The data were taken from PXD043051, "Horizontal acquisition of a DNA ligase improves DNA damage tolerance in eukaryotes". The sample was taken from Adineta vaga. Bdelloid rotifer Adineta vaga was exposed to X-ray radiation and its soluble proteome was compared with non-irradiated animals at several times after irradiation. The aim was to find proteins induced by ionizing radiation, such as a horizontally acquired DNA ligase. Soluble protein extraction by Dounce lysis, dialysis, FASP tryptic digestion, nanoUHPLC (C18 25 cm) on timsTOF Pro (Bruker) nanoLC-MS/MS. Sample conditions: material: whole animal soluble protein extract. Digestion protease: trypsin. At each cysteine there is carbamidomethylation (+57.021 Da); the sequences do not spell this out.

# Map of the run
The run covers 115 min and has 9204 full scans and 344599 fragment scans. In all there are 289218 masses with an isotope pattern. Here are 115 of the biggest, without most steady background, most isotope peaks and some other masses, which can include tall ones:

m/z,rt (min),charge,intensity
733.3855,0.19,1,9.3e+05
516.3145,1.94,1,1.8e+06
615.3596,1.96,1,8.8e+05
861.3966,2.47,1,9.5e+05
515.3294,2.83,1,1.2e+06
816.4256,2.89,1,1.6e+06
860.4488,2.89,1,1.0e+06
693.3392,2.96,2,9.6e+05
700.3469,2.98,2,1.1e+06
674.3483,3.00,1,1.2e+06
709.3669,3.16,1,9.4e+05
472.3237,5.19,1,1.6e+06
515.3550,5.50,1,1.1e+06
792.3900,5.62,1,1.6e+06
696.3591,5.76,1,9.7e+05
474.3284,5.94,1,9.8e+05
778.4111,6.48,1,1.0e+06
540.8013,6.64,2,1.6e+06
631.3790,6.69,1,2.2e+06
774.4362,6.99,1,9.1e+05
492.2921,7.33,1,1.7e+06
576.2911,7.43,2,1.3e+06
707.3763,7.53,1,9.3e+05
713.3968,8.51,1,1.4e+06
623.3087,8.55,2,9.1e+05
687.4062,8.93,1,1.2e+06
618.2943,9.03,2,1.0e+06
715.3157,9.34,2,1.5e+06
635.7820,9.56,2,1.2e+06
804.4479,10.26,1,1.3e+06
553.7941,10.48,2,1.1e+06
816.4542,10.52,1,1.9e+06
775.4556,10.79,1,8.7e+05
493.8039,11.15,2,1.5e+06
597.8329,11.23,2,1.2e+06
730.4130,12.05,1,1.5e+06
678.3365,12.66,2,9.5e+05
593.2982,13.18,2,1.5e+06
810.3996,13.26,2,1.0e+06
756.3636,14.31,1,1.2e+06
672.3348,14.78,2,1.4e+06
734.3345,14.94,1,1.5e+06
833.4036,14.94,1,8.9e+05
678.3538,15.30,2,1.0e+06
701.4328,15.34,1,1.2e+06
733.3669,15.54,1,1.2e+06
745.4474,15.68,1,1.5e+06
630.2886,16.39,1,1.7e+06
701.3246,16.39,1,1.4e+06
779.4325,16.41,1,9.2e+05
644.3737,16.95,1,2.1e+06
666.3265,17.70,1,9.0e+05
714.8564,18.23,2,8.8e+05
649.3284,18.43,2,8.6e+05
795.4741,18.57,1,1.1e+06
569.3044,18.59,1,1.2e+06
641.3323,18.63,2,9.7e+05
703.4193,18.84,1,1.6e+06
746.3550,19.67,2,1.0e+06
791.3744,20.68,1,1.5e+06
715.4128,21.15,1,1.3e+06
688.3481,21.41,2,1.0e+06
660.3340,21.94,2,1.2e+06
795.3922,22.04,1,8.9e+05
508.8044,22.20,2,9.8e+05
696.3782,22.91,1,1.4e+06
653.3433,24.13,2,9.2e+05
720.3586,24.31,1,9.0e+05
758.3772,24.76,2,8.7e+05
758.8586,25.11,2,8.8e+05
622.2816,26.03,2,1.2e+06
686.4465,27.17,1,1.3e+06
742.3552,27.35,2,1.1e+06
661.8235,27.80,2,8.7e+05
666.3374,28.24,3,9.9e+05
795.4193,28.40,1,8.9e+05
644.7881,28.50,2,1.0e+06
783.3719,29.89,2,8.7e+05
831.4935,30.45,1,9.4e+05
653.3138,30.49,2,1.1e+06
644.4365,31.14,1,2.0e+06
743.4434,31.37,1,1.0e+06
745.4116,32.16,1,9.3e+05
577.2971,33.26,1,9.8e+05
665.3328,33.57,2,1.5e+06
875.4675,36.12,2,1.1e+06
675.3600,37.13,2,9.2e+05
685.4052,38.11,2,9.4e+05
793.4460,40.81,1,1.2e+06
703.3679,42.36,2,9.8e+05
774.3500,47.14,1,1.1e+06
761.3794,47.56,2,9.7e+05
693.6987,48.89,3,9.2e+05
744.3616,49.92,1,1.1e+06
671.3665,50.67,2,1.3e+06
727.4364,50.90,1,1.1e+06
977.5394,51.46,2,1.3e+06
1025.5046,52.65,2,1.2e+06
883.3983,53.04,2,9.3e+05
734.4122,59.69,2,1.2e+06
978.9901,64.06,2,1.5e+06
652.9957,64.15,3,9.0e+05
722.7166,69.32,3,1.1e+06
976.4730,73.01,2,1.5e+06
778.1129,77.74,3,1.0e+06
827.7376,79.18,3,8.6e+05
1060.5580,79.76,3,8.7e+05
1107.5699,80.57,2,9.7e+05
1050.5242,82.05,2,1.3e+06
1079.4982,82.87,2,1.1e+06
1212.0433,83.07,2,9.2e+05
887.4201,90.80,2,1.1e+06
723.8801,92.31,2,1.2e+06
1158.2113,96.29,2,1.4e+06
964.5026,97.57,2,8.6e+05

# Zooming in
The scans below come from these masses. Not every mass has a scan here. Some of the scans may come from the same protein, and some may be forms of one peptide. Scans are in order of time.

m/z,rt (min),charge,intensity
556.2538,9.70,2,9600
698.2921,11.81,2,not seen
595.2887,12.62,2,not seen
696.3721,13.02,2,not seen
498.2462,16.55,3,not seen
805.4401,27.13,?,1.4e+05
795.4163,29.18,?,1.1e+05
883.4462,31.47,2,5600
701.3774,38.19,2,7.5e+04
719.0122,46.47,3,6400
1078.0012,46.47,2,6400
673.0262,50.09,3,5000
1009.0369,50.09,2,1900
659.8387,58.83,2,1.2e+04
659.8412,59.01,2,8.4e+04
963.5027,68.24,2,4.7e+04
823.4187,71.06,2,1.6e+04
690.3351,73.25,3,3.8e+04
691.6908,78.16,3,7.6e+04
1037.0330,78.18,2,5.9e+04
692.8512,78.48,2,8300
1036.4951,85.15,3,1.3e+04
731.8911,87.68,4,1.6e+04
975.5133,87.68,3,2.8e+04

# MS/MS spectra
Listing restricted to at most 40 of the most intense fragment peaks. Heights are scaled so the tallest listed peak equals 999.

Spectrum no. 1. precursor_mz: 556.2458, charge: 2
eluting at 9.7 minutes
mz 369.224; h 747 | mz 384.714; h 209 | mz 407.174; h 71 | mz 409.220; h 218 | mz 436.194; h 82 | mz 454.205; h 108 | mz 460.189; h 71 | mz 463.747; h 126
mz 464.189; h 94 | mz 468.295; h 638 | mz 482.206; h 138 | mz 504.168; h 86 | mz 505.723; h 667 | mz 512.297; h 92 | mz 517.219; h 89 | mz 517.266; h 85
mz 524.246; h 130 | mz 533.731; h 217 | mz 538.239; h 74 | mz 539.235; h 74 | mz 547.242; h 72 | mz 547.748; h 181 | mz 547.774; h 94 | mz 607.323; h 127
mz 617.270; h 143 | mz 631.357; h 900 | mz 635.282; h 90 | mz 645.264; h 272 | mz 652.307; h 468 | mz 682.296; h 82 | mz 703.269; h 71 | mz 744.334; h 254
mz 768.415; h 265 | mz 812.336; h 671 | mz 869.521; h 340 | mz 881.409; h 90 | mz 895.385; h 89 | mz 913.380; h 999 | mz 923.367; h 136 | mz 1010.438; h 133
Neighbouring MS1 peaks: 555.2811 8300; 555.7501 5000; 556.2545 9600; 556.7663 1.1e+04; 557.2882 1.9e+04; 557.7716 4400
Ranked matches:
1) TPTCQDYAR - secure
Protein: lysozyme (XAT740_LOCUS33081, A0A815JE94, Adineta ricciae)
Ions assigned: [(409.220, "y3"), (460.189, "b4"), (505.723, "y8^2+"), (524.246, "y4"), (547.242, "parent-H2O^2+"), (635.282, "y5-NH3"), (652.307, "y5"), (703.269, "b6"), (812.336, "y6"), (895.385, "y7-H2O"), (913.380, "y7"), (1010.438, "y8")]

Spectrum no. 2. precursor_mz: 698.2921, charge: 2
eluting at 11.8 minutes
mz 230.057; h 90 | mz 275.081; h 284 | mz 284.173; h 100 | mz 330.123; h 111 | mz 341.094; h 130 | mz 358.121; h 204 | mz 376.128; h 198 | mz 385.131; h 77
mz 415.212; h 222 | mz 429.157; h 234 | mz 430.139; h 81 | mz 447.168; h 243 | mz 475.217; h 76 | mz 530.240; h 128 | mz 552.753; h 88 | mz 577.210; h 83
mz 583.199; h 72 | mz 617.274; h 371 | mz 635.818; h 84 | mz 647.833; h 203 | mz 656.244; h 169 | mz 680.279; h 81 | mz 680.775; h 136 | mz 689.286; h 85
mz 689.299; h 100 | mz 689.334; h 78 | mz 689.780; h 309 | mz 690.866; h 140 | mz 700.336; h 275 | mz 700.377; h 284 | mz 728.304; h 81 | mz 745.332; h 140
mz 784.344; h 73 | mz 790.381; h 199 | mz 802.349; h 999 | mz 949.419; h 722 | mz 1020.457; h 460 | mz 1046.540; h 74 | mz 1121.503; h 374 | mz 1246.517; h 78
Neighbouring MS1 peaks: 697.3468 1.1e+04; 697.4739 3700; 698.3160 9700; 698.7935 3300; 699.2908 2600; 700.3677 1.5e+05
Ranked matches:
1) CNTAFGQSDMHK - secure
Protein: RING-type E3 ubiquitin transferase (EDS130_LOCUS26808, A0A814YFT3, Adineta ricciae)
Ions assigned: [(275.081, "b2"), (284.173, "y2"), (358.121, "b3-H2O"), (376.128, "b3"), (415.212, "y3"), (429.157, "b4-H2O"), (430.139, "b4-NH3"), (447.168, "b4"), (475.217, "y8^2+"), (530.240, "y4"), (552.753, "y10-NH3^2+"), (577.210, "b5-NH3"), (617.274, "y5"), (689.286, "parent-H2O^2+"), (689.780, "parent-NH3^2+"), (728.304, "y6-NH3"), (745.332, "y6"), (784.344, "y7-H2O"), (802.349, "y7"), (949.419, "y8"), (1020.457, "y9"), (1121.503, "y10")]

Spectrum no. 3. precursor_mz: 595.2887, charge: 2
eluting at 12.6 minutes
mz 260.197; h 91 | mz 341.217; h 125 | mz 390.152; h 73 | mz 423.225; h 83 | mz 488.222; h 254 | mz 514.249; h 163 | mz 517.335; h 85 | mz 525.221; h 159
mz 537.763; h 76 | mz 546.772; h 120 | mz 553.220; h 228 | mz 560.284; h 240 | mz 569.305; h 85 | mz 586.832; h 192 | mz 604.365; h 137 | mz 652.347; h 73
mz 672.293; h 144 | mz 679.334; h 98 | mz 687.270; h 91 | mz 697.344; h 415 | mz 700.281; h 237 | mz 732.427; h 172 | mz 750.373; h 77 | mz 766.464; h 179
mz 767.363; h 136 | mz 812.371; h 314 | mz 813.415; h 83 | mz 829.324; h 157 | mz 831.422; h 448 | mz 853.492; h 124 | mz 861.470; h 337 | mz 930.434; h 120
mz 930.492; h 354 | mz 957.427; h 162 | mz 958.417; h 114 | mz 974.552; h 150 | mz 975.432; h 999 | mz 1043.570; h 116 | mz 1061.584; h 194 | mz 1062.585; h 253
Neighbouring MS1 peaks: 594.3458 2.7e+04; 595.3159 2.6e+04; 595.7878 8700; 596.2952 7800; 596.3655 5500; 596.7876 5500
Ranked matches:
1) TIYDHHFEK - secure
Protein: a variant or close relative of RING-type E3 ubiquitin transferase (EDS130_LOCUS26808, A0A814YFT3, Adineta ricciae)
Ions assigned: [(390.152, "internal-DHH"), (423.225, "y3"), (488.222, "y7^2+"), (553.220, "internal-YDHH"), (560.284, "y4"), (679.334, "y5-H2O"), (697.344, "y5"), (812.371, "y6"), (957.427, "y7-H2O"), (958.417, "y7-NH3"), (975.432, "y7")]

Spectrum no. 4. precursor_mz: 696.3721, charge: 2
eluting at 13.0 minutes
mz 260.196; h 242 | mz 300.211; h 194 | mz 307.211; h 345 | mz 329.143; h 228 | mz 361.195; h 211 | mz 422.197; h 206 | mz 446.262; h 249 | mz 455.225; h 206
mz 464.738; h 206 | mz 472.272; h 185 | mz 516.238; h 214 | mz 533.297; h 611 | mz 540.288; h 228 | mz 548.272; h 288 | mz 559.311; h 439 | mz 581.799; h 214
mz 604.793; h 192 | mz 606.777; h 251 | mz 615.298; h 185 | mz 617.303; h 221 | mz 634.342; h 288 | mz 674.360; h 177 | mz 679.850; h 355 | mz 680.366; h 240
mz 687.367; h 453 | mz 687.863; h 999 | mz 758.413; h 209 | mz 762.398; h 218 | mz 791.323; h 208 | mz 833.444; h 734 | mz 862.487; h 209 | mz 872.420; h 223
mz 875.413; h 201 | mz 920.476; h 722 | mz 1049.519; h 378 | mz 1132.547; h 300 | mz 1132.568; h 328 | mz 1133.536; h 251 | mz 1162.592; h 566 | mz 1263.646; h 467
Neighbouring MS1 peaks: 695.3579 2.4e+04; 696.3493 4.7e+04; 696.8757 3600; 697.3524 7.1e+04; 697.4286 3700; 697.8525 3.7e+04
Ranked matches:
1) KTIESAQTSADLK - secure
Protein: RING-type E3 ubiquitin transferase (EDS130_LOCUS26808, A0A814YFT3, Adineta ricciae)
Ions assigned: [(260.196, "y2"), (446.262, "y4"), (464.738, "b9-H2O^2+"), (472.272, "b4"), (533.297, "y5"), (559.311, "b5"), (581.799, "y11^2+"), (617.303, "y6-NH3"), (634.342, "y6"), (687.367, "parent-H2O^2+"), (687.863, "parent-NH3^2+"), (758.413, "b7"), (762.398, "y7"), (833.444, "y8"), (920.476, "y9"), (1049.519, "y10"), (1132.547, "b11"), (1162.592, "y11"), (1263.646, "y12")]

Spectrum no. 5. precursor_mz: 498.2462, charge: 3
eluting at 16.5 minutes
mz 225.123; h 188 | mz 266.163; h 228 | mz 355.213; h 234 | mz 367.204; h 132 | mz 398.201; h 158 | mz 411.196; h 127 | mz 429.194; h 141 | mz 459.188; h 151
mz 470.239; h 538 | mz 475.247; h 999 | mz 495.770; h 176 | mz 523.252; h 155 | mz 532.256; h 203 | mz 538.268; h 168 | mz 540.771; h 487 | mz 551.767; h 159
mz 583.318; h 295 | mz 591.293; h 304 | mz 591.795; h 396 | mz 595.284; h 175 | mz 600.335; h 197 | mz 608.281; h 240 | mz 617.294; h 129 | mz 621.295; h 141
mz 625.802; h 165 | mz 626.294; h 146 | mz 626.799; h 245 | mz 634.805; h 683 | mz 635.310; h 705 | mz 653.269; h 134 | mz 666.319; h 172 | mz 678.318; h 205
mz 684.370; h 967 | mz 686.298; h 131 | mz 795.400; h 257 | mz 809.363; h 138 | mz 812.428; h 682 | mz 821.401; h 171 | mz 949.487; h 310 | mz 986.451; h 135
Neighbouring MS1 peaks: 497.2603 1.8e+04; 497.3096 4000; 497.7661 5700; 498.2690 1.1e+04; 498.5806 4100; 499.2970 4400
Ranked matches:
1) (pyro)-ELSTMHQTLDAHK - favoured
Protein: RING-type E3 ubiquitin transferase (EDS130_LOCUS26808, A0A814YFT3, Adineta ricciae), if the peptide is right
Ions assigned: [(225.123, "b2"), (266.163, "y2-H2O"), (355.213, "y3"), (398.201, "y7-NH3^2+"), (470.239, "y4"), (475.247, "y8^2+"), (532.256, "y9-NH3^2+"), (540.771, "y9^2+"), (583.318, "y5"), (591.293, "y10^2+"), (591.795, "y10^2+ isotope"), (625.802, "y11-H2O^2+"), (626.294, "y11-NH3^2+"), (634.805, "y11^2+"), (635.310, "y11^2+ isotope"), (684.370, "y6"), (795.400, "y7-NH3"), (809.363, "b7"), (812.428, "y7"), (949.487, "y8")]

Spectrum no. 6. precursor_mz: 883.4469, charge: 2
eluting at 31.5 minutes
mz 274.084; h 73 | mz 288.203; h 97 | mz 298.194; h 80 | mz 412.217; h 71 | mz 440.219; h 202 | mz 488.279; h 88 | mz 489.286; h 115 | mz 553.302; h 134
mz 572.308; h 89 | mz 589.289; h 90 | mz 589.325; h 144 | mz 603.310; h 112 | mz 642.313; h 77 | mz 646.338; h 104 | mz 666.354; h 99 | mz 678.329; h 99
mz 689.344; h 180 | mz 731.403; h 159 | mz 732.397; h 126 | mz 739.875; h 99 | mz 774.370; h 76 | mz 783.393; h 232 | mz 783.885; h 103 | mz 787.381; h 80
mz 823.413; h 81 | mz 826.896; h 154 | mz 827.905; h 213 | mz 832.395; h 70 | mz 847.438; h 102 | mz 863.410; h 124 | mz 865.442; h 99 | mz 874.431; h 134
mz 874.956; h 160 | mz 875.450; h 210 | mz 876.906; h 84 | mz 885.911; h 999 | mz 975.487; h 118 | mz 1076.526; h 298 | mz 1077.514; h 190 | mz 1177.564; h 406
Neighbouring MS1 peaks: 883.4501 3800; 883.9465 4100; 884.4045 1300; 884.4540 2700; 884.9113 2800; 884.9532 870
Ranked matches:
1) LSSNSVTTEDKDAELR at M+1 - probable
Protein: a variant or close relative of RING-type E3 ubiquitin transferase (EDS130_LOCUS26808, A0A814YFT3, Adineta ricciae)
Ions assigned: [(288.203, "y2"), (488.279, "y4"), (589.289, "y10^2+"), (603.310, "y5"), (689.344, "b7"), (731.403, "y6"), (774.370, "y14-NH3^2+"), (874.431, "parent-NH3^2+"), (975.487, "y8"), (1076.526, "y9"), (1177.564, "y10")]

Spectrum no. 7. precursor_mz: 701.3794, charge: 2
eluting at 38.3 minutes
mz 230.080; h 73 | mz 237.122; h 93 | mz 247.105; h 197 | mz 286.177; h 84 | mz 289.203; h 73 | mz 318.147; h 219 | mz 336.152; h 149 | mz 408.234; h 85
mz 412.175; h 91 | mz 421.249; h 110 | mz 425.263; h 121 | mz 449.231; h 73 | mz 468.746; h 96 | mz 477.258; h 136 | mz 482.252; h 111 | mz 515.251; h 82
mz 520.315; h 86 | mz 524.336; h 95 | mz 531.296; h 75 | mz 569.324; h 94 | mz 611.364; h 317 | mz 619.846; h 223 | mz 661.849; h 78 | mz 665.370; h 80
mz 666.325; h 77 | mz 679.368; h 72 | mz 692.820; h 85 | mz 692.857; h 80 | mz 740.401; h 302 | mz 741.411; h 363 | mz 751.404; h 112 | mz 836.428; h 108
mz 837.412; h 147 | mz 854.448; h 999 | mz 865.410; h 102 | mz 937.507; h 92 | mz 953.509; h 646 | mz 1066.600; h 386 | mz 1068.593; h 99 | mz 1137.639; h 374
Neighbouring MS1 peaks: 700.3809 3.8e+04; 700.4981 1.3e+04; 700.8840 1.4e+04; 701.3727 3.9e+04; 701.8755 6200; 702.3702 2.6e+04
Ranked matches:
1) YTALVNESVHLR - secure
Protein: RING-type E3 ubiquitin transferase (EDS130_LOCUS26808, A0A814YFT3, Adineta ricciae)
Ions assigned: [(237.122, "a2"), (247.105, "b2-H2O"), (286.177, "internal-TAL"), (318.147, "b3-H2O"), (336.152, "b3"), (408.234, "y3-NH3"), (425.263, "y3"), (449.231, "b4"), (468.746, "y8-NH3^2+"), (477.258, "y8^2+"), (524.336, "y4"), (569.324, "y10^2+"), (611.364, "y5"), (619.846, "y11^2+"), (692.857, "parent-NH3^2+"), (740.401, "y6"), (836.428, "y7-H2O"), (837.412, "y7-NH3"), (854.448, "y7"), (953.509, "y8"), (1066.600, "y9"), (1137.639, "y10")]

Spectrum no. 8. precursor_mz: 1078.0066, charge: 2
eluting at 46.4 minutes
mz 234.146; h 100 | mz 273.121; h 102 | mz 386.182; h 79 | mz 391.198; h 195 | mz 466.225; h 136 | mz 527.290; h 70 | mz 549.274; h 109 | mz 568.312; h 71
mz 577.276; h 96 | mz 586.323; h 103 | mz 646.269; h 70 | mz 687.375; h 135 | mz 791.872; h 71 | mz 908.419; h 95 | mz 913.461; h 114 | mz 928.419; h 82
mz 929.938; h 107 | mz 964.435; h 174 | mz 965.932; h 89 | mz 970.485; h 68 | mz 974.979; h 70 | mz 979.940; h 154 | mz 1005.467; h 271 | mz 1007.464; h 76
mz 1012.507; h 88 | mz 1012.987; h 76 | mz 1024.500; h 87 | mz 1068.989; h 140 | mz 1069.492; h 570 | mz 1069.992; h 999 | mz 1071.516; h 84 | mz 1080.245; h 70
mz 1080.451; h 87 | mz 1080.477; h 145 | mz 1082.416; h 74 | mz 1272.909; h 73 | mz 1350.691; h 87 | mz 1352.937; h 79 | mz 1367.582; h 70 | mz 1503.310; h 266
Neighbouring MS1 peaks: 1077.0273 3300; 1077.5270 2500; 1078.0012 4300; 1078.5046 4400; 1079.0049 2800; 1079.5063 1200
Ranked matches:
1) QVYWIDCGKPGGSLEACSK - probable
Protein: lysozyme (XAT740_LOCUS33081, A0A815JE94, Adineta ricciae)
Ions assigned: [(234.146, "y2"), (391.198, "b3"), (577.276, "b4"), (908.419, "y9"), (964.435, "y17^2+"), (1005.467, "y10"), (1068.989, "parent-H2O^2+"), (1069.492, "parent-NH3^2+"), (1069.992, "parent-NH3^2+ isotope")]

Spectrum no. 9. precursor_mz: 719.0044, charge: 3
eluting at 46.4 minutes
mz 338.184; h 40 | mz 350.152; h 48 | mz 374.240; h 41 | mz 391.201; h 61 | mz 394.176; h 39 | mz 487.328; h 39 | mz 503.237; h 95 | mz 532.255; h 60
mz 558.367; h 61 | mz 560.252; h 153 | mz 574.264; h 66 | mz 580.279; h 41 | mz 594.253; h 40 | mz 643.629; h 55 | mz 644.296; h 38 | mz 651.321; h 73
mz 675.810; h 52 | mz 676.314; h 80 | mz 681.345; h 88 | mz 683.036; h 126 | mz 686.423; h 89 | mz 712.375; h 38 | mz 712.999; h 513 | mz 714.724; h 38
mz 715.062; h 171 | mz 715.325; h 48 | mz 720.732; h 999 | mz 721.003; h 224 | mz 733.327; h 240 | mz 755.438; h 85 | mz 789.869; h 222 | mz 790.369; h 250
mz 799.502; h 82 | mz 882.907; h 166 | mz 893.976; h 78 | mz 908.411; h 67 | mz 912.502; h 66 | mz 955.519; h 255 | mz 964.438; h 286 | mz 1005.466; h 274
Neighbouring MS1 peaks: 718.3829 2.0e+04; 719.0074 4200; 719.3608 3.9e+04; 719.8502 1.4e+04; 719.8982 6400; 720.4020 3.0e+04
The same neutral mass as scan 8, at another charge and at about the same time. Shared peaks include scan 8's b3, y9, y10 and y17^2+.
Ranked matches:
1) QVYWIDCGKPGGSLEACSK - secure
Protein: lysozyme (XAT740_LOCUS33081, A0A815JE94, Adineta ricciae)
Ions assigned: [(350.152, "internal-YW"), (391.201, "b3"), (394.176, "y3"), (503.237, "y10^2+"), (560.252, "b4-NH3"), (594.253, "y5"), (644.296, "b11-NH3^2+"), (675.810, "y13^2+"), (676.314, "y18^3+"), (712.999, "parent-H2O^3+"), (733.327, "y14^2+"), (789.869, "y15^2+"), (790.369, "y15^2+ isotope"), (882.907, "y16^2+"), (908.411, "y9"), (964.438, "y17^2+"), (1005.466, "y10")]

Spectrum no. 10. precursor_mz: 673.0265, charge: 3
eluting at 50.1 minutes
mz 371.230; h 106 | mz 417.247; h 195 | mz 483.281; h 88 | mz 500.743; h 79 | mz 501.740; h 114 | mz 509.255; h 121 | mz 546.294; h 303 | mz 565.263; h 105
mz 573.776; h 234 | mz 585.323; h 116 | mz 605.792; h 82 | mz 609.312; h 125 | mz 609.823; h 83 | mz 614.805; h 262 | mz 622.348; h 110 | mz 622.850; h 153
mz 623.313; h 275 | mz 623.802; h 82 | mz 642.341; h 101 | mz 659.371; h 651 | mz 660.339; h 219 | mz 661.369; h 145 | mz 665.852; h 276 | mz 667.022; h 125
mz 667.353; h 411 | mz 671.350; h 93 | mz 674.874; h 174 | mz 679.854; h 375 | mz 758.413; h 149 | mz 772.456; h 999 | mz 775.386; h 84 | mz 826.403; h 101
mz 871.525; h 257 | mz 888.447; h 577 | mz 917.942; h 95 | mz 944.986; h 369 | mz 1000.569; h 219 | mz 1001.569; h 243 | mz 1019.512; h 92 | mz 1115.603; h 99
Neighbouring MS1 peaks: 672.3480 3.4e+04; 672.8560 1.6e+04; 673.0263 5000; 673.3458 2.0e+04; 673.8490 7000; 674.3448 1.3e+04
Ranked matches:
1) KLEMASNKDEVLLEEIR - secure
Protein: RING-type E3 ubiquitin transferase (EDS130_LOCUS26808, A0A814YFT3, Adineta ricciae)
Ions assigned: [(371.230, "b3"), (417.247, "y3"), (500.743, "b9-NH3^2+"), (509.255, "b9^2+"), (546.294, "y4"), (565.263, "b10-NH3^2+"), (573.776, "b10^2+"), (614.805, "b11-NH3^2+"), (622.348, "y10^2+"), (622.850, "y10^2+ isotope"), (623.313, "b11^2+"), (642.341, "y5-NH3"), (659.371, "y5"), (660.339, "b6"), (667.022, "parent-H2O^3+"), (667.353, "parent-NH3^3+"), (679.854, "b12^2+"), (758.413, "y13^2+"), (772.456, "y6"), (871.525, "y7"), (888.447, "y15^2+"), (944.986, "y16^2+"), (1000.569, "y8"), (1001.569, "y8 isotope"), (1115.603, "y9")]

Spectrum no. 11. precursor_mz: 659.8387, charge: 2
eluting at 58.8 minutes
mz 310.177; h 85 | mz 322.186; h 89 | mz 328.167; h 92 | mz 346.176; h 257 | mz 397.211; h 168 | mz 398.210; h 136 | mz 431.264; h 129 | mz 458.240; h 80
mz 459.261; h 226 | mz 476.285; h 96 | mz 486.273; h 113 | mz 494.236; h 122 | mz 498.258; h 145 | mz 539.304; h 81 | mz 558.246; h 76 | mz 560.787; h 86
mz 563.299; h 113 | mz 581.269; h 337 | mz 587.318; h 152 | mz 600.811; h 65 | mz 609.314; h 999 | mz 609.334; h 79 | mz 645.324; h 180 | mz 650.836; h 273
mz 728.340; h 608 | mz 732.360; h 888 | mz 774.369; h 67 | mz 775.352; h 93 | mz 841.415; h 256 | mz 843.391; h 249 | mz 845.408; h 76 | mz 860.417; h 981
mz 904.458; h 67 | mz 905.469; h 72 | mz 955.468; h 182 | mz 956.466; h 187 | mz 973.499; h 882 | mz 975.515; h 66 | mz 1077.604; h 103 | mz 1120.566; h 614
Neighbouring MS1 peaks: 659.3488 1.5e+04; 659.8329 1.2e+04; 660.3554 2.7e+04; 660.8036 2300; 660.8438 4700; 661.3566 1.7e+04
Ranked matches:
1) TPFLQSFTSYK - secure
Protein: acetyl-CoA C-acyltransferase (BJG266_LOCUS13917, A0A815RRF5, Adineta steineri)
Ions assigned: [(310.177, "y2"), (328.167, "b3-H2O"), (346.176, "b3"), (397.211, "y3"), (431.264, "a4"), (459.261, "b4"), (486.273, "internal-PFLQ"), (498.258, "y4"), (560.787, "y9^2+"), (587.318, "b5"), (609.314, "y10^2+"), (645.324, "y5"), (650.836, "parent-H2O^2+"), (732.360, "y6"), (843.391, "y7-NH3"), (860.417, "y7"), (904.458, "b8-H2O"), (905.469, "b8-H2O isotope"), (956.466, "y8-NH3"), (973.499, "y8"), (1120.566, "y9")]

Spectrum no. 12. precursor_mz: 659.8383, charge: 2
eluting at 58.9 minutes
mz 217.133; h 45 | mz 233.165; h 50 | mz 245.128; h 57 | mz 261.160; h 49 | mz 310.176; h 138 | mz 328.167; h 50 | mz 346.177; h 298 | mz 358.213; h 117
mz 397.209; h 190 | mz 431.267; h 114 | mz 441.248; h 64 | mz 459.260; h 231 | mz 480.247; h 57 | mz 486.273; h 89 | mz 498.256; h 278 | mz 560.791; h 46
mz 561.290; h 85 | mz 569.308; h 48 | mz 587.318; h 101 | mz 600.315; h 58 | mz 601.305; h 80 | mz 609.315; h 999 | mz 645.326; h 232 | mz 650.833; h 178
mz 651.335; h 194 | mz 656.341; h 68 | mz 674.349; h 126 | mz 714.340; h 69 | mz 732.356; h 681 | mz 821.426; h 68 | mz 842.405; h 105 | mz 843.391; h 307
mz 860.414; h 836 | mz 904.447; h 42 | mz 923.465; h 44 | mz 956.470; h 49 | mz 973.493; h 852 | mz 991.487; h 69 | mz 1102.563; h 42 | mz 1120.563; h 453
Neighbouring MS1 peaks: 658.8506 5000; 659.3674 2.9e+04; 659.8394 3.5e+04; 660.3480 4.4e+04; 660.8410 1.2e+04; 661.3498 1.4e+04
Same precursor as scan 11 and at about the same time. Shared peaks include scan 11's y4, y5, y6, y7, y8, y9, y9^2+ and y10^2+.
Ranked matches:
1) TPFLQSFTSYK - secure
Protein: acetyl-CoA C-acyltransferase (BJG266_LOCUS13917, A0A815RRF5, Adineta steineri)
Ions assigned: [(217.133, "internal-PF-CO"), (233.165, "internal-FL-CO"), (245.128, "internal-PF"), (261.160, "internal-FL"), (310.176, "y2"), (328.167, "b3-H2O"), (346.177, "b3"), (358.213, "internal-PFL"), (397.209, "y3"), (431.267, "a4"), (441.248, "b4-H2O"), (459.260, "b4"), (480.247, "y4-H2O"), (486.273, "internal-PFLQ"), (498.256, "y4"), (560.791, "y9^2+"), (569.308, "b5-H2O"), (587.318, "b5"), (600.315, "y10-H2O^2+"), (609.315, "y10^2+"), (645.326, "y5"), (650.833, "parent-H2O^2+"), (651.335, "parent-H2O^2+ isotope"), (656.341, "b6-H2O"), (674.349, "b6"), (714.340, "y6-H2O"), (732.356, "y6"), (821.426, "b7"), (842.405, "y7-H2O"), (843.391, "y7-NH3"), (860.414, "y7"), (904.447, "b8-H2O"), (956.470, "y8-NH3"), (973.493, "y8"), (991.487, "b9-H2O"), (1102.563, "y9-H2O"), (1120.563, "y9")]

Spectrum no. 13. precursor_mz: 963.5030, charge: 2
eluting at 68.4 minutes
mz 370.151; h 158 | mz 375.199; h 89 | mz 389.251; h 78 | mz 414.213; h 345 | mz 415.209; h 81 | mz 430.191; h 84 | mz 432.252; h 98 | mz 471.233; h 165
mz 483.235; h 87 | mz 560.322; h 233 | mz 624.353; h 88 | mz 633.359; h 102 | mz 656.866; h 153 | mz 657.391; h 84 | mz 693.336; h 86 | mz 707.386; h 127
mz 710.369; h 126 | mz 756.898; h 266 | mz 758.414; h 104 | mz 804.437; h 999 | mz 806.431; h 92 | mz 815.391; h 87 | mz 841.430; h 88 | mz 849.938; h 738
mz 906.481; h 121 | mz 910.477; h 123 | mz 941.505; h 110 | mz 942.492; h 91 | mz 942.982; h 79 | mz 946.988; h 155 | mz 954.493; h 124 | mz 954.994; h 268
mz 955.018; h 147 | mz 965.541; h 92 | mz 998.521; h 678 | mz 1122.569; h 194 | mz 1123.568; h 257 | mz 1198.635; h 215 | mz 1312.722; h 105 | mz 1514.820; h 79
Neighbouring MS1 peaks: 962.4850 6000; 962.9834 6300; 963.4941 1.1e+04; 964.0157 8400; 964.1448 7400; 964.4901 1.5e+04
Ranked matches:
1) NLWGGSLSIGHPFGATGVR - secure
Protein: acetyl-CoA C-acyltransferase (BJG266_LOCUS13917, A0A815RRF5, Adineta steineri)
Ions assigned: [(414.213, "b3"), (432.252, "y4"), (471.233, "b4"), (560.322, "y6"), (707.386, "y7"), (710.369, "b7-H2O"), (756.898, "y16^2+"), (804.437, "y8"), (815.391, "b8"), (841.430, "y17-NH3^2+"), (849.938, "y17^2+"), (906.481, "y18^2+"), (910.477, "b9-H2O"), (941.505, "y9"), (954.493, "parent-H2O^2+"), (954.994, "parent-NH3^2+"), (998.521, "y10"), (1122.569, "b11"), (1123.568, "b11 isotope"), (1198.635, "y12")]

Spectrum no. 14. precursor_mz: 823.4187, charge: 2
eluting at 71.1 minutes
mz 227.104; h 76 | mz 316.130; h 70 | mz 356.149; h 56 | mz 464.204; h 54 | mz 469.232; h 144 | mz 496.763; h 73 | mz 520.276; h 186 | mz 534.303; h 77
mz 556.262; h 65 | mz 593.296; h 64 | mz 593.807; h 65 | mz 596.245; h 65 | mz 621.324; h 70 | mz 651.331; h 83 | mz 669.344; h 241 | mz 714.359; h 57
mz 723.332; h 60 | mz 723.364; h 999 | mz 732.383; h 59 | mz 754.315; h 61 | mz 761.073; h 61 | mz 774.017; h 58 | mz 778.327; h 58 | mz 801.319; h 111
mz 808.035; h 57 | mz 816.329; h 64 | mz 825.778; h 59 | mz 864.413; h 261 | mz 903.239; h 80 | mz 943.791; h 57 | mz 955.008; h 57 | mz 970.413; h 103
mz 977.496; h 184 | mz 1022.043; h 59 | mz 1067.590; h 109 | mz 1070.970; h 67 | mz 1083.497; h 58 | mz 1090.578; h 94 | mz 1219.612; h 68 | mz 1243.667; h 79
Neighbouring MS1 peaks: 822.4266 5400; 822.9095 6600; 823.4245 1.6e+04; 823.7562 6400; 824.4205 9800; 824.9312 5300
Ranked matches:
1) SLPEELINETPEFK - secure
Protein: a variant or close relative of RING-type E3 ubiquitin transferase (EDS130_LOCUS26808, A0A814YFT3, Adineta ricciae)
Ions assigned: [(227.104, "internal-PE"), (469.232, "internal-LPEE"), (520.276, "y4"), (556.262, "b5"), (621.324, "y5"), (651.331, "b6-H2O"), (669.344, "b6"), (714.359, "y12-H2O^2+"), (723.364, "y12^2+"), (864.413, "y7"), (977.496, "y8"), (1090.578, "y9"), (1219.612, "y10")]

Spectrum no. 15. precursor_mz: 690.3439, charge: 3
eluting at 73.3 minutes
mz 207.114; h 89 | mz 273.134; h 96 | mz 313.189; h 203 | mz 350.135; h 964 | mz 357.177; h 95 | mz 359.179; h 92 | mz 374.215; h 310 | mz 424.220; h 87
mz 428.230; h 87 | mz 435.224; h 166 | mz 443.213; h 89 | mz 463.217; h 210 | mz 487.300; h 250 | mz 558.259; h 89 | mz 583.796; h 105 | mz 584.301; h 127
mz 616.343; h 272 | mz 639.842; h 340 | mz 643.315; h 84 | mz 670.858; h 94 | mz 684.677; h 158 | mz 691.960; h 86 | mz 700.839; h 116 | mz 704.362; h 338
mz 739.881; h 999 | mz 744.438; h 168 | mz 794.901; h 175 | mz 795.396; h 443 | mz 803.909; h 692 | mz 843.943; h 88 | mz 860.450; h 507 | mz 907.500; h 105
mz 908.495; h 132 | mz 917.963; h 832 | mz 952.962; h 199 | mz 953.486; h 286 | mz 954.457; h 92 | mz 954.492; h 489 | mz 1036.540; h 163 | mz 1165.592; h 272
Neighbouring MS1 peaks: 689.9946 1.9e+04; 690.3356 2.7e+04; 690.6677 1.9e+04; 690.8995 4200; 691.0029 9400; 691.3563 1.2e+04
Ranked matches:
1) YADLQAEIEEYKELAAGR - secure
Protein: RING-type E3 ubiquitin transferase (EDS130_LOCUS26808, A0A814YFT3, Adineta ricciae)
Ions assigned: [(207.114, "a2"), (313.189, "internal-LQA"), (350.135, "b3"), (357.177, "internal-DLQ"), (374.215, "y4"), (435.224, "a4"), (443.213, "internal-AEIE"), (463.217, "b4"), (487.300, "y5"), (616.343, "y6"), (639.842, "y11^2+"), (684.677, "parent-NH3^3+"), (704.362, "y12^2+"), (739.881, "y13^2+"), (744.438, "y7"), (794.901, "y14-H2O^2+"), (795.396, "y14-NH3^2+"), (803.909, "y14^2+"), (860.450, "y15^2+"), (907.500, "y8"), (917.963, "y16^2+"), (953.486, "y17^2+"), (1036.540, "y9"), (1165.592, "y10")]

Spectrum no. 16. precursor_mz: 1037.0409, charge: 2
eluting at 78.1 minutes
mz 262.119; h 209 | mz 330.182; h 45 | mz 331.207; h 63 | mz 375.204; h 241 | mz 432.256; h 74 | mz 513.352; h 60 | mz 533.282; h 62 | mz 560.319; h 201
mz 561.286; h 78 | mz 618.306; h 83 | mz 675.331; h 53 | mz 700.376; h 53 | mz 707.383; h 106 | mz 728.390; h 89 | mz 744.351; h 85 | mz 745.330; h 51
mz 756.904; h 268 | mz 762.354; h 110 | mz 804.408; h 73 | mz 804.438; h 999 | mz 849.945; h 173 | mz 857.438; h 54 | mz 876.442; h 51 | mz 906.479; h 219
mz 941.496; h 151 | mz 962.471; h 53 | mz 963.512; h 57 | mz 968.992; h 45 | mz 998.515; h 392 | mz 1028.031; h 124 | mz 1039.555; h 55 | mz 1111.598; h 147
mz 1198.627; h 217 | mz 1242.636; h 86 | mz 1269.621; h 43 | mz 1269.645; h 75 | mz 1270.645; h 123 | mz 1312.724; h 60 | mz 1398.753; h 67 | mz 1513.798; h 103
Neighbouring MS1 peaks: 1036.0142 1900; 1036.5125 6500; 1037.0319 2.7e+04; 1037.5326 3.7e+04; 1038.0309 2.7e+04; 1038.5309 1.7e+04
Against scan 13, this peptide measures about 147.08 Da heavier. Recurring here: that scan's y7, y8, y9, y10, y12, y16^2+, y17^2+ and y18^2+. Moved by the same mass: scan 13's b3 to 561.286 (b4 here), b4 to 618.306 (b5 here), b8 to 962.471 (b9 here), b11 to 1269.645 (b12 here).
Ranked matches:
1) FNLWGGSLSIGHPFGATGVR - secure
Protein: acetyl-CoA C-acyltransferase (BJG266_LOCUS13917, A0A815RRF5, Adineta steineri)
Ions assigned: [(262.119, "b2"), (331.207, "y3"), (375.204, "b3"), (432.256, "y4"), (560.319, "y6"), (561.286, "b4"), (618.306, "b5"), (675.331, "b6"), (707.383, "y7"), (728.390, "y15^2+"), (744.351, "b7-H2O"), (745.330, "b7-NH3"), (756.904, "y16^2+"), (762.354, "b7"), (804.438, "y8"), (849.945, "y17^2+"), (857.438, "b8-H2O"), (906.479, "y18^2+"), (941.496, "y9"), (962.471, "b9"), (963.512, "y19^2+"), (998.515, "y10"), (1028.031, "parent-H2O^2+"), (1111.598, "y11"), (1198.627, "y12"), (1269.645, "b12"), (1398.753, "y14")]

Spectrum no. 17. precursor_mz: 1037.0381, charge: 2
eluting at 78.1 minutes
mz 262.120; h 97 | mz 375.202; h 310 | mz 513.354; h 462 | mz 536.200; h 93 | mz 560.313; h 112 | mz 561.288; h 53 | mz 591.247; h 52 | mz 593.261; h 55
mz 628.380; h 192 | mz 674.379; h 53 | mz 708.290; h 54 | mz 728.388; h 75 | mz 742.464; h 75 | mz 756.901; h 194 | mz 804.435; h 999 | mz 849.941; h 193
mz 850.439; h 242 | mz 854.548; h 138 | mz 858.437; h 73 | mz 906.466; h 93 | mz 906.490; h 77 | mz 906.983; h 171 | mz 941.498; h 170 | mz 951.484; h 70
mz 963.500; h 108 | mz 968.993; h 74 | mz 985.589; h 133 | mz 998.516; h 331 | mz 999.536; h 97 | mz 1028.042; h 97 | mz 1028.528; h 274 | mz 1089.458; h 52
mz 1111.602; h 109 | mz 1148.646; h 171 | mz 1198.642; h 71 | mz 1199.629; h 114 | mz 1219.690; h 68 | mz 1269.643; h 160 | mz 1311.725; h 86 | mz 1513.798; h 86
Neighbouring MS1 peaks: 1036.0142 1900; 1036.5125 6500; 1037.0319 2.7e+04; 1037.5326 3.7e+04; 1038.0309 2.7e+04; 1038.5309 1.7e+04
Same precursor as scan 16 and at about the same time. Shared peaks include scan 16's y10, y11, y12, y15^2+, y16^2+, y17^2+, y18^2+ and y19^2+.
Ranked matches:
1) FNLWGGSLSIGHPFGATGVR - secure
Protein: acetyl-CoA C-acyltransferase (BJG266_LOCUS13917, A0A815RRF5, Adineta steineri)
Ions assigned: [(262.120, "b2"), (375.202, "b3"), (560.313, "y6"), (561.288, "b4"), (728.388, "y15^2+"), (756.901, "y16^2+"), (804.435, "y8"), (849.941, "y17^2+"), (850.439, "y17^2+ isotope"), (906.490, "y18^2+"), (941.498, "y9"), (963.500, "y19^2+"), (998.516, "y10"), (1028.042, "parent-H2O^2+"), (1028.528, "parent-NH3^2+"), (1111.602, "y11"), (1198.642, "y12"), (1269.643, "b12"), (1311.725, "y13")]
Another precursor seems to contribute: TAYEQDFAYMIIDPIKR [z=2] - y4 513.354, b5 593.261, y5 628.380, b6 708.290, y7 854.548, y8 985.589, b9 1089.458, y9 1148.646, y10 1219.690

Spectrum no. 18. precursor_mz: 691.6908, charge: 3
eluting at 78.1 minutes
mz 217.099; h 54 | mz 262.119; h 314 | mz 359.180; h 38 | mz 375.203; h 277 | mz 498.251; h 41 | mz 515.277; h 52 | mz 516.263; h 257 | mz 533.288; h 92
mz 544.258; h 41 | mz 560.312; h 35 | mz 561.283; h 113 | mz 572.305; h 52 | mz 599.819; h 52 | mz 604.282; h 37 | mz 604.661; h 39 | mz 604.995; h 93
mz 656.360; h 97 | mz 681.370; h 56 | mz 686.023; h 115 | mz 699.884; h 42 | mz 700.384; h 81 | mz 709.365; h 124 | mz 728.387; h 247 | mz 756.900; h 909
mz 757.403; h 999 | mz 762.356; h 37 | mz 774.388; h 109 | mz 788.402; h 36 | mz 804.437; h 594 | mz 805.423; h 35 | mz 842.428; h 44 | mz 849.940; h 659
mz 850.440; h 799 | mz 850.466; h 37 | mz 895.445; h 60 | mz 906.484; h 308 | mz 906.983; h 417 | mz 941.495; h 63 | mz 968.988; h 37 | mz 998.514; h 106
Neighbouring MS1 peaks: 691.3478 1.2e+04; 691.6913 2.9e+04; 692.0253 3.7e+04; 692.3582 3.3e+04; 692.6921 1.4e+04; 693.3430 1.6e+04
Same neutral mass as scan 17, at another charge and at about the same time. Shared peaks include scan 17's y6, y8, y9, y10, y15^2+, y16^2+, y17^2+ and y18^2+.
Ranked matches:
1) FNLWGGSLSIGHPFGATGVR - secure
Protein: acetyl-CoA C-acyltransferase (BJG266_LOCUS13917, A0A815RRF5, Adineta steineri)
Ions assigned: [(262.119, "b2"), (375.203, "b3"), (533.288, "a4"), (544.258, "b4-NH3"), (560.312, "y6"), (561.283, "b4"), (599.819, "y12^2+"), (604.661, "y18^3+"), (656.360, "y13^2+"), (686.023, "parent-NH3^3+"), (699.884, "y14^2+"), (728.387, "y15^2+"), (756.900, "y16^2+"), (757.403, "y16^2+ isotope"), (762.356, "b7"), (804.437, "y8"), (849.940, "y17^2+"), (850.440, "y17^2+ isotope"), (906.484, "y18^2+"), (906.983, "y18^2+ isotope"), (941.495, "y9"), (998.514, "y10")]

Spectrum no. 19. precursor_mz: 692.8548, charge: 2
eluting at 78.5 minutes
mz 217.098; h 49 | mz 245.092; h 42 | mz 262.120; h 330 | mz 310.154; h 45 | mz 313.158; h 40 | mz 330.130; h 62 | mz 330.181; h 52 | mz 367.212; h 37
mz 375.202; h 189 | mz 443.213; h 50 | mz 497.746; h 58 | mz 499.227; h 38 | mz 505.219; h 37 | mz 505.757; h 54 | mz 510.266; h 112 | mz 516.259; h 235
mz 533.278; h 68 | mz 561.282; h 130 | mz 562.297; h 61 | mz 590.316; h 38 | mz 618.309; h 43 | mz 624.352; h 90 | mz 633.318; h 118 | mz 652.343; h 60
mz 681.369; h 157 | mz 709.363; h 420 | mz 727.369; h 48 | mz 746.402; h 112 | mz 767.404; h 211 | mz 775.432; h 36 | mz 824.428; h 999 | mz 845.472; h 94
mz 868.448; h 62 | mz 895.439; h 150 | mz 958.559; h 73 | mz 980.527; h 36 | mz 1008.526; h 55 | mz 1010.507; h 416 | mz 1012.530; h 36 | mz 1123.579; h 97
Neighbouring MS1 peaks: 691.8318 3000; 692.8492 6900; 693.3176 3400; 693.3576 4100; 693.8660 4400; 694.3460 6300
Relative to scan 18, the neutral mass is about 688.36 Da lighter. Recurring here: that scan's b2, b3 and b4. Shifted by that mass, divided by the ion's charge: scan 18's y10 to 310.154 (y3 here), y17^2+ to 505.757 (y10^2+ here), y18^2+ to 562.297 (y11^2+ here).
Ranked matches:
1) FNLWGGSLSIGHP - secure
Protein: acetyl-CoA C-acyltransferase (BJG266_LOCUS13917, A0A815RRF5, Adineta steineri)
Ions assigned: [(245.092, "b2-NH3"), (262.120, "b2"), (310.154, "y3"), (375.202, "b3"), (505.757, "y10^2+"), (510.266, "y5"), (561.282, "b4"), (562.297, "y11^2+"), (618.309, "b5"), (767.404, "y8"), (824.428, "y9"), (1010.507, "y10"), (1123.579, "y11")]

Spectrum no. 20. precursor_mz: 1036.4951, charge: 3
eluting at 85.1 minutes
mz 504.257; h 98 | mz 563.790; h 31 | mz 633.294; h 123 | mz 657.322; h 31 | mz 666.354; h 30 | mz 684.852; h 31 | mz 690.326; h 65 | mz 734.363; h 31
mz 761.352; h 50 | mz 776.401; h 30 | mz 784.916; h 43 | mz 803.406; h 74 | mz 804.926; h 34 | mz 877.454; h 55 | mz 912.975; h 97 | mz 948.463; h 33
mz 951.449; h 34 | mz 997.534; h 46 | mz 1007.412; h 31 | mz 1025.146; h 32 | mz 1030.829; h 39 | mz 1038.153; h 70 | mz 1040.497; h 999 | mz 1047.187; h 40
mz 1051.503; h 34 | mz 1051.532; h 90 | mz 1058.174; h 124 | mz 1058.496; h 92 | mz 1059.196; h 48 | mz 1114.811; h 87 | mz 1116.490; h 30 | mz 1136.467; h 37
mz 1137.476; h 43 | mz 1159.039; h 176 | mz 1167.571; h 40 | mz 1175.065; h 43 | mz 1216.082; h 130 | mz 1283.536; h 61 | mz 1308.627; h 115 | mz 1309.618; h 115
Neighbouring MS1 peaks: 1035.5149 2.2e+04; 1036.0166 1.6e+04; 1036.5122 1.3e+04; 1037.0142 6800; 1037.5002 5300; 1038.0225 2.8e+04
Ranked matches:
1) KQEEAALLNEIEVTGQAFEDMQEQNSR - probable
Protein: RING-type E3 ubiquitin transferase (EDS130_LOCUS26808, A0A814YFT3, Adineta ricciae)
Ions assigned: [(504.257, "y4"), (563.790, "b10^2+"), (633.294, "y5"), (657.322, "b6"), (684.852, "b12^2+"), (761.352, "y6"), (776.401, "b14-NH3^2+"), (784.916, "b14^2+"), (877.454, "b16^2+"), (912.975, "b17^2+"), (997.534, "b9"), (1007.412, "y8"), (1030.829, "parent-NH3^3+"), (1136.467, "y9"), (1137.476, "y9 isotope"), (1283.536, "y10")]

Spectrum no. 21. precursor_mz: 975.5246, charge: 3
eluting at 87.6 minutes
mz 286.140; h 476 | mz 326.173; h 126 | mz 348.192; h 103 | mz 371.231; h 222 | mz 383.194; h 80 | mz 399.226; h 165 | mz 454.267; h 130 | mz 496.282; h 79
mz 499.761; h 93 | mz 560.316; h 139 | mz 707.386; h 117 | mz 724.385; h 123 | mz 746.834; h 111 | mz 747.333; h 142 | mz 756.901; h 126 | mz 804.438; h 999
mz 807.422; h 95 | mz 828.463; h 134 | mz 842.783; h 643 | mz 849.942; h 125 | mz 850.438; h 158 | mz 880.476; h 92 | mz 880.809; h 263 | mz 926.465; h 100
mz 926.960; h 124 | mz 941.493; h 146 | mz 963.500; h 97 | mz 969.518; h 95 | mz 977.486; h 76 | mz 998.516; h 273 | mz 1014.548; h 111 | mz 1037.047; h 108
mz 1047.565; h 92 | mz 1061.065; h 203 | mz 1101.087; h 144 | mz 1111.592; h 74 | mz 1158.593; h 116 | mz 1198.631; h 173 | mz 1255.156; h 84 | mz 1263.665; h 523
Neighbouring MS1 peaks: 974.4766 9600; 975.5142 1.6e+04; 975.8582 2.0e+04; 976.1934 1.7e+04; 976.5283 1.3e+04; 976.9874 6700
Against scan 16, the neutral mass is about 851.48 Da heavier. Recurring here: that scan's y8, y9, y10, y11, y12, y16^2+, y17^2+ and y19^2+.
Ranked matches:
1) VGEIPLDKFNLWGGSLSIGHPFGATGVR - secure
Protein: acetyl-CoA C-acyltransferase (BJG266_LOCUS13917, A0A815RRF5, Adineta steineri)
Ions assigned: [(286.140, "b3"), (326.173, "internal-PLD"), (371.231, "a4"), (399.226, "b4"), (454.267, "internal-PLDK"), (496.282, "b5"), (499.761, "y10^2+"), (560.316, "y6"), (707.386, "y7"), (724.385, "b7"), (756.901, "y16^2+"), (804.438, "y8"), (807.422, "b15^2+"), (849.942, "y17^2+"), (850.438, "y17^2+ isotope"), (880.476, "y25^3+"), (880.809, "y25^3+ isotope"), (941.493, "y9"), (963.500, "y19^2+"), (969.518, "parent-H2O^3+"), (998.516, "y10"), (1037.047, "y20^2+"), (1061.065, "b20^2+"), (1101.087, "y21^2+"), (1111.592, "y11"), (1158.593, "y22^2+"), (1198.631, "y12"), (1255.156, "y24-NH3^2+"), (1263.665, "y24^2+")]

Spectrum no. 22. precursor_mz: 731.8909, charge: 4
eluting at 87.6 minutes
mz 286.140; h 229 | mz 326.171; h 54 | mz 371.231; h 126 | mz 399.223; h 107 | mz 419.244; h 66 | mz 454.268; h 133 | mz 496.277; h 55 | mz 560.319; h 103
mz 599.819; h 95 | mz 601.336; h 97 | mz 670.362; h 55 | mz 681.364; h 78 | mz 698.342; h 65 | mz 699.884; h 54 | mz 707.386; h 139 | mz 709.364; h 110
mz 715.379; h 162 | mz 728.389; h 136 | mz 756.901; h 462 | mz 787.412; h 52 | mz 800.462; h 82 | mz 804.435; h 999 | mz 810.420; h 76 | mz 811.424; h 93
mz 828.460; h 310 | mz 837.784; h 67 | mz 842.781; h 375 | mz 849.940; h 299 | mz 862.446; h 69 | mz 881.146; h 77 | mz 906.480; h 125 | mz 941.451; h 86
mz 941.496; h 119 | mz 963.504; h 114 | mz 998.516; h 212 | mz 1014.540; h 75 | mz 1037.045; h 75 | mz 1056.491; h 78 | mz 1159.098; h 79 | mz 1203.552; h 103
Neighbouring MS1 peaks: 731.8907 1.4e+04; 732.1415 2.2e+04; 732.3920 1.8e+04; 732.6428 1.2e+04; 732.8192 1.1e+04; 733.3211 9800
The same neutral mass as scan 21, in a different charge state and at about the same time. Recurring here: scan 21's y7, y8, y9, y10, y16^2+, y17^2+, y19^2+ and y20^2+.
Ranked matches:
1) VGEIPLDKFNLWGGSLSIGHPFGATGVR - secure
Protein: acetyl-CoA C-acyltransferase (BJG266_LOCUS13917, A0A815RRF5, Adineta steineri)
Ions assigned: [(286.140, "b3"), (326.171, "internal-PLD"), (371.231, "a4"), (399.223, "b4"), (454.268, "internal-PLDK"), (496.277, "b5"), (560.319, "y6"), (599.819, "y12^2+"), (601.336, "internal-PLDKF"), (699.884, "y14^2+"), (707.386, "y7"), (715.379, "internal-PLDKFN"), (728.389, "y15^2+"), (756.901, "y16^2+"), (787.412, "y8-NH3"), (804.435, "y8"), (842.781, "y24^3+"), (849.940, "y17^2+"), (906.480, "y18^2+"), (941.496, "y9"), (963.504, "y19^2+"), (998.516, "y10"), (1037.045, "y20^2+")]
Another precursor seems to contribute: TCFDMLYDLMR [z=2] - y3 419.244, y6 810.420, y8 1056.491, y9 1203.552

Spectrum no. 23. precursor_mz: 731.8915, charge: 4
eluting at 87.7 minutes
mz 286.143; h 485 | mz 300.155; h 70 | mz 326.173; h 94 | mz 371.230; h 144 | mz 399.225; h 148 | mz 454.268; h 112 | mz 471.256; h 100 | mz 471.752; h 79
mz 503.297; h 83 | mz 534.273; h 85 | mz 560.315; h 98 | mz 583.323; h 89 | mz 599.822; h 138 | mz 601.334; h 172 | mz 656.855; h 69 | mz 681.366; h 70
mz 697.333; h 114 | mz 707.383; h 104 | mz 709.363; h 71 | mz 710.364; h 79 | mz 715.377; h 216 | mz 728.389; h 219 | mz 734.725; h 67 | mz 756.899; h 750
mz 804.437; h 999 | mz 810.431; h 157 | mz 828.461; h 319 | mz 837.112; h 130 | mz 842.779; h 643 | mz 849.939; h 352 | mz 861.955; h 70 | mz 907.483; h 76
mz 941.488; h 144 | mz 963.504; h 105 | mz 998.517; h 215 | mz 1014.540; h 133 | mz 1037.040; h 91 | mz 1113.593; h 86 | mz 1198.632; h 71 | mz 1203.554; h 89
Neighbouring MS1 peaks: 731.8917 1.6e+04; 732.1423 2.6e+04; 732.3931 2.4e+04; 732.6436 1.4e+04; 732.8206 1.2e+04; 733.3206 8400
The same precursor as scan 22 and at about the same time. The peaks in common include scan 22's y10, y12^2+, y15^2+, y16^2+, y17^2+, y19^2+, y20^2+ and y24^3+.
Ranked matches:
1) VGEIPLDKFNLWGGSLSIGHPFGATGVR - secure
Protein: acetyl-CoA C-acyltransferase (BJG266_LOCUS13917, A0A815RRF5, Adineta steineri)
Ions assigned: [(286.143, "b3"), (300.155, "internal-GEI"), (326.173, "internal-PLD"), (371.230, "a4"), (399.225, "b4"), (454.268, "internal-PLDK"), (471.256, "y9^2+"), (503.297, "y5"), (560.315, "y6"), (599.822, "y12^2+"), (601.334, "internal-PLDKF"), (707.383, "y7"), (715.377, "internal-PLDKFN"), (728.389, "y15^2+"), (756.899, "y16^2+"), (804.437, "y8"), (810.431, "y23^3+"), (842.779, "y24^3+"), (849.939, "y17^2+"), (907.483, "b17^2+"), (941.488, "y9"), (963.504, "y19^2+"), (998.517, "y10"), (1037.040, "y20^2+"), (1113.593, "b10"), (1198.632, "y12")]

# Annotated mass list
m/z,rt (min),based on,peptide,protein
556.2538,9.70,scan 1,TPTCQDYAR,lysozyme (A0A815JE94)
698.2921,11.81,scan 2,CNTAFGQSDMHK,RING-type E3 ubiquitin transferase (A0A814YFT3)
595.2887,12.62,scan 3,TIYDHHFEK,a variant or close relative of RING-type E3 ubiquitin transferase (A0A814YFT3)
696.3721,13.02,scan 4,KTIESAQTSADLK,RING-type E3 ubiquitin transferase (A0A814YFT3)
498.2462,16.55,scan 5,(pyro)-ELSTMHQTLDAHK (uncertain),"RING-type E3 ubiquitin transferase (A0A814YFT3), if the peptide is right"
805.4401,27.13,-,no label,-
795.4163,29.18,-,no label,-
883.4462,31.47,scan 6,LSSNSVTTEDKDAELR at M+1,a variant or close relative of RING-type E3 ubiquitin transferase (A0A814YFT3)
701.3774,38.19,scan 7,YTALVNESVHLR,RING-type E3 ubiquitin transferase (A0A814YFT3)
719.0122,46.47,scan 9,QVYWIDCGKPGGSLEACSK,lysozyme (A0A815JE94)
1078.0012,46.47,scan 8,QVYWIDCGKPGGSLEACSK,lysozyme (A0A815JE94)
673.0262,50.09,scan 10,KLEMASNKDEVLLEEIR,RING-type E3 ubiquitin transferase (A0A814YFT3)
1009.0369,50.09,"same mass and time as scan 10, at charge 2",KLEMASNKDEVLLEEIR,RING-type E3 ubiquitin transferase (A0A814YFT3)
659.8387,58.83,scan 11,TPFLQSFTSYK,acetyl-CoA C-acyltransferase (A0A815RRF5)
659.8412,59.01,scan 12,TPFLQSFTSYK,acetyl-CoA C-acyltransferase (A0A815RRF5)
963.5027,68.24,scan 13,NLWGGSLSIGHPFGATGVR,acetyl-CoA C-acyltransferase (A0A815RRF5)
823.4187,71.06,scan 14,SLPEELINETPEFK,a variant or close relative of RING-type E3 ubiquitin transferase (A0A814YFT3)
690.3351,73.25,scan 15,YADLQAEIEEYKELAAGR,RING-type E3 ubiquitin transferase (A0A814YFT3)
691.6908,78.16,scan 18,FNLWGGSLSIGHPFGATGVR,acetyl-CoA C-acyltransferase (A0A815RRF5)
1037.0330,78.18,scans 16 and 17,FNLWGGSLSIGHPFGATGVR,acetyl-CoA C-acyltransferase (A0A815RRF5)
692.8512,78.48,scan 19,FNLWGGSLSIGHP,acetyl-CoA C-acyltransferase (A0A815RRF5)
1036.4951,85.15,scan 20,KQEEAALLNEIEVTGQAFEDMQEQNSR,RING-type E3 ubiquitin transferase (A0A814YFT3)
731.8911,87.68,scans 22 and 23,VGEIPLDKFNLWGGSLSIGHPFGATGVR,acetyl-CoA C-acyltransferase (A0A815RRF5)
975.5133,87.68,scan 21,VGEIPLDKFNLWGGSLSIGHPFGATGVR,acetyl-CoA C-acyltransferase (A0A815RRF5)

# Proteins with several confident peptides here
- Scans 1, 8 and 9: 2 peptides of lysozyme (XAT740_LOCUS33081, A0A815JE94, Adineta ricciae). These scans cover residues 231-249 and 274-282 of its 310 residues.
- Scans 2, 3, 4, 6, 7, 10, 14, 15 and 20: 9 peptides of RING-type E3 ubiquitin transferase (EDS130_LOCUS26808, A0A814YFT3, Adineta ricciae) or of its close relatives. Scan 5 may belong here too.
- Scans 11, 12, 13, 16, 17, 18, 19, 21, 22 and 23: 5 peptides of acetyl-CoA C-acyltransferase (BJG266_LOCUS13917, A0A815RRF5, Adineta steineri). These scans cover residues 81-91 and 430-457 of its 494 residues.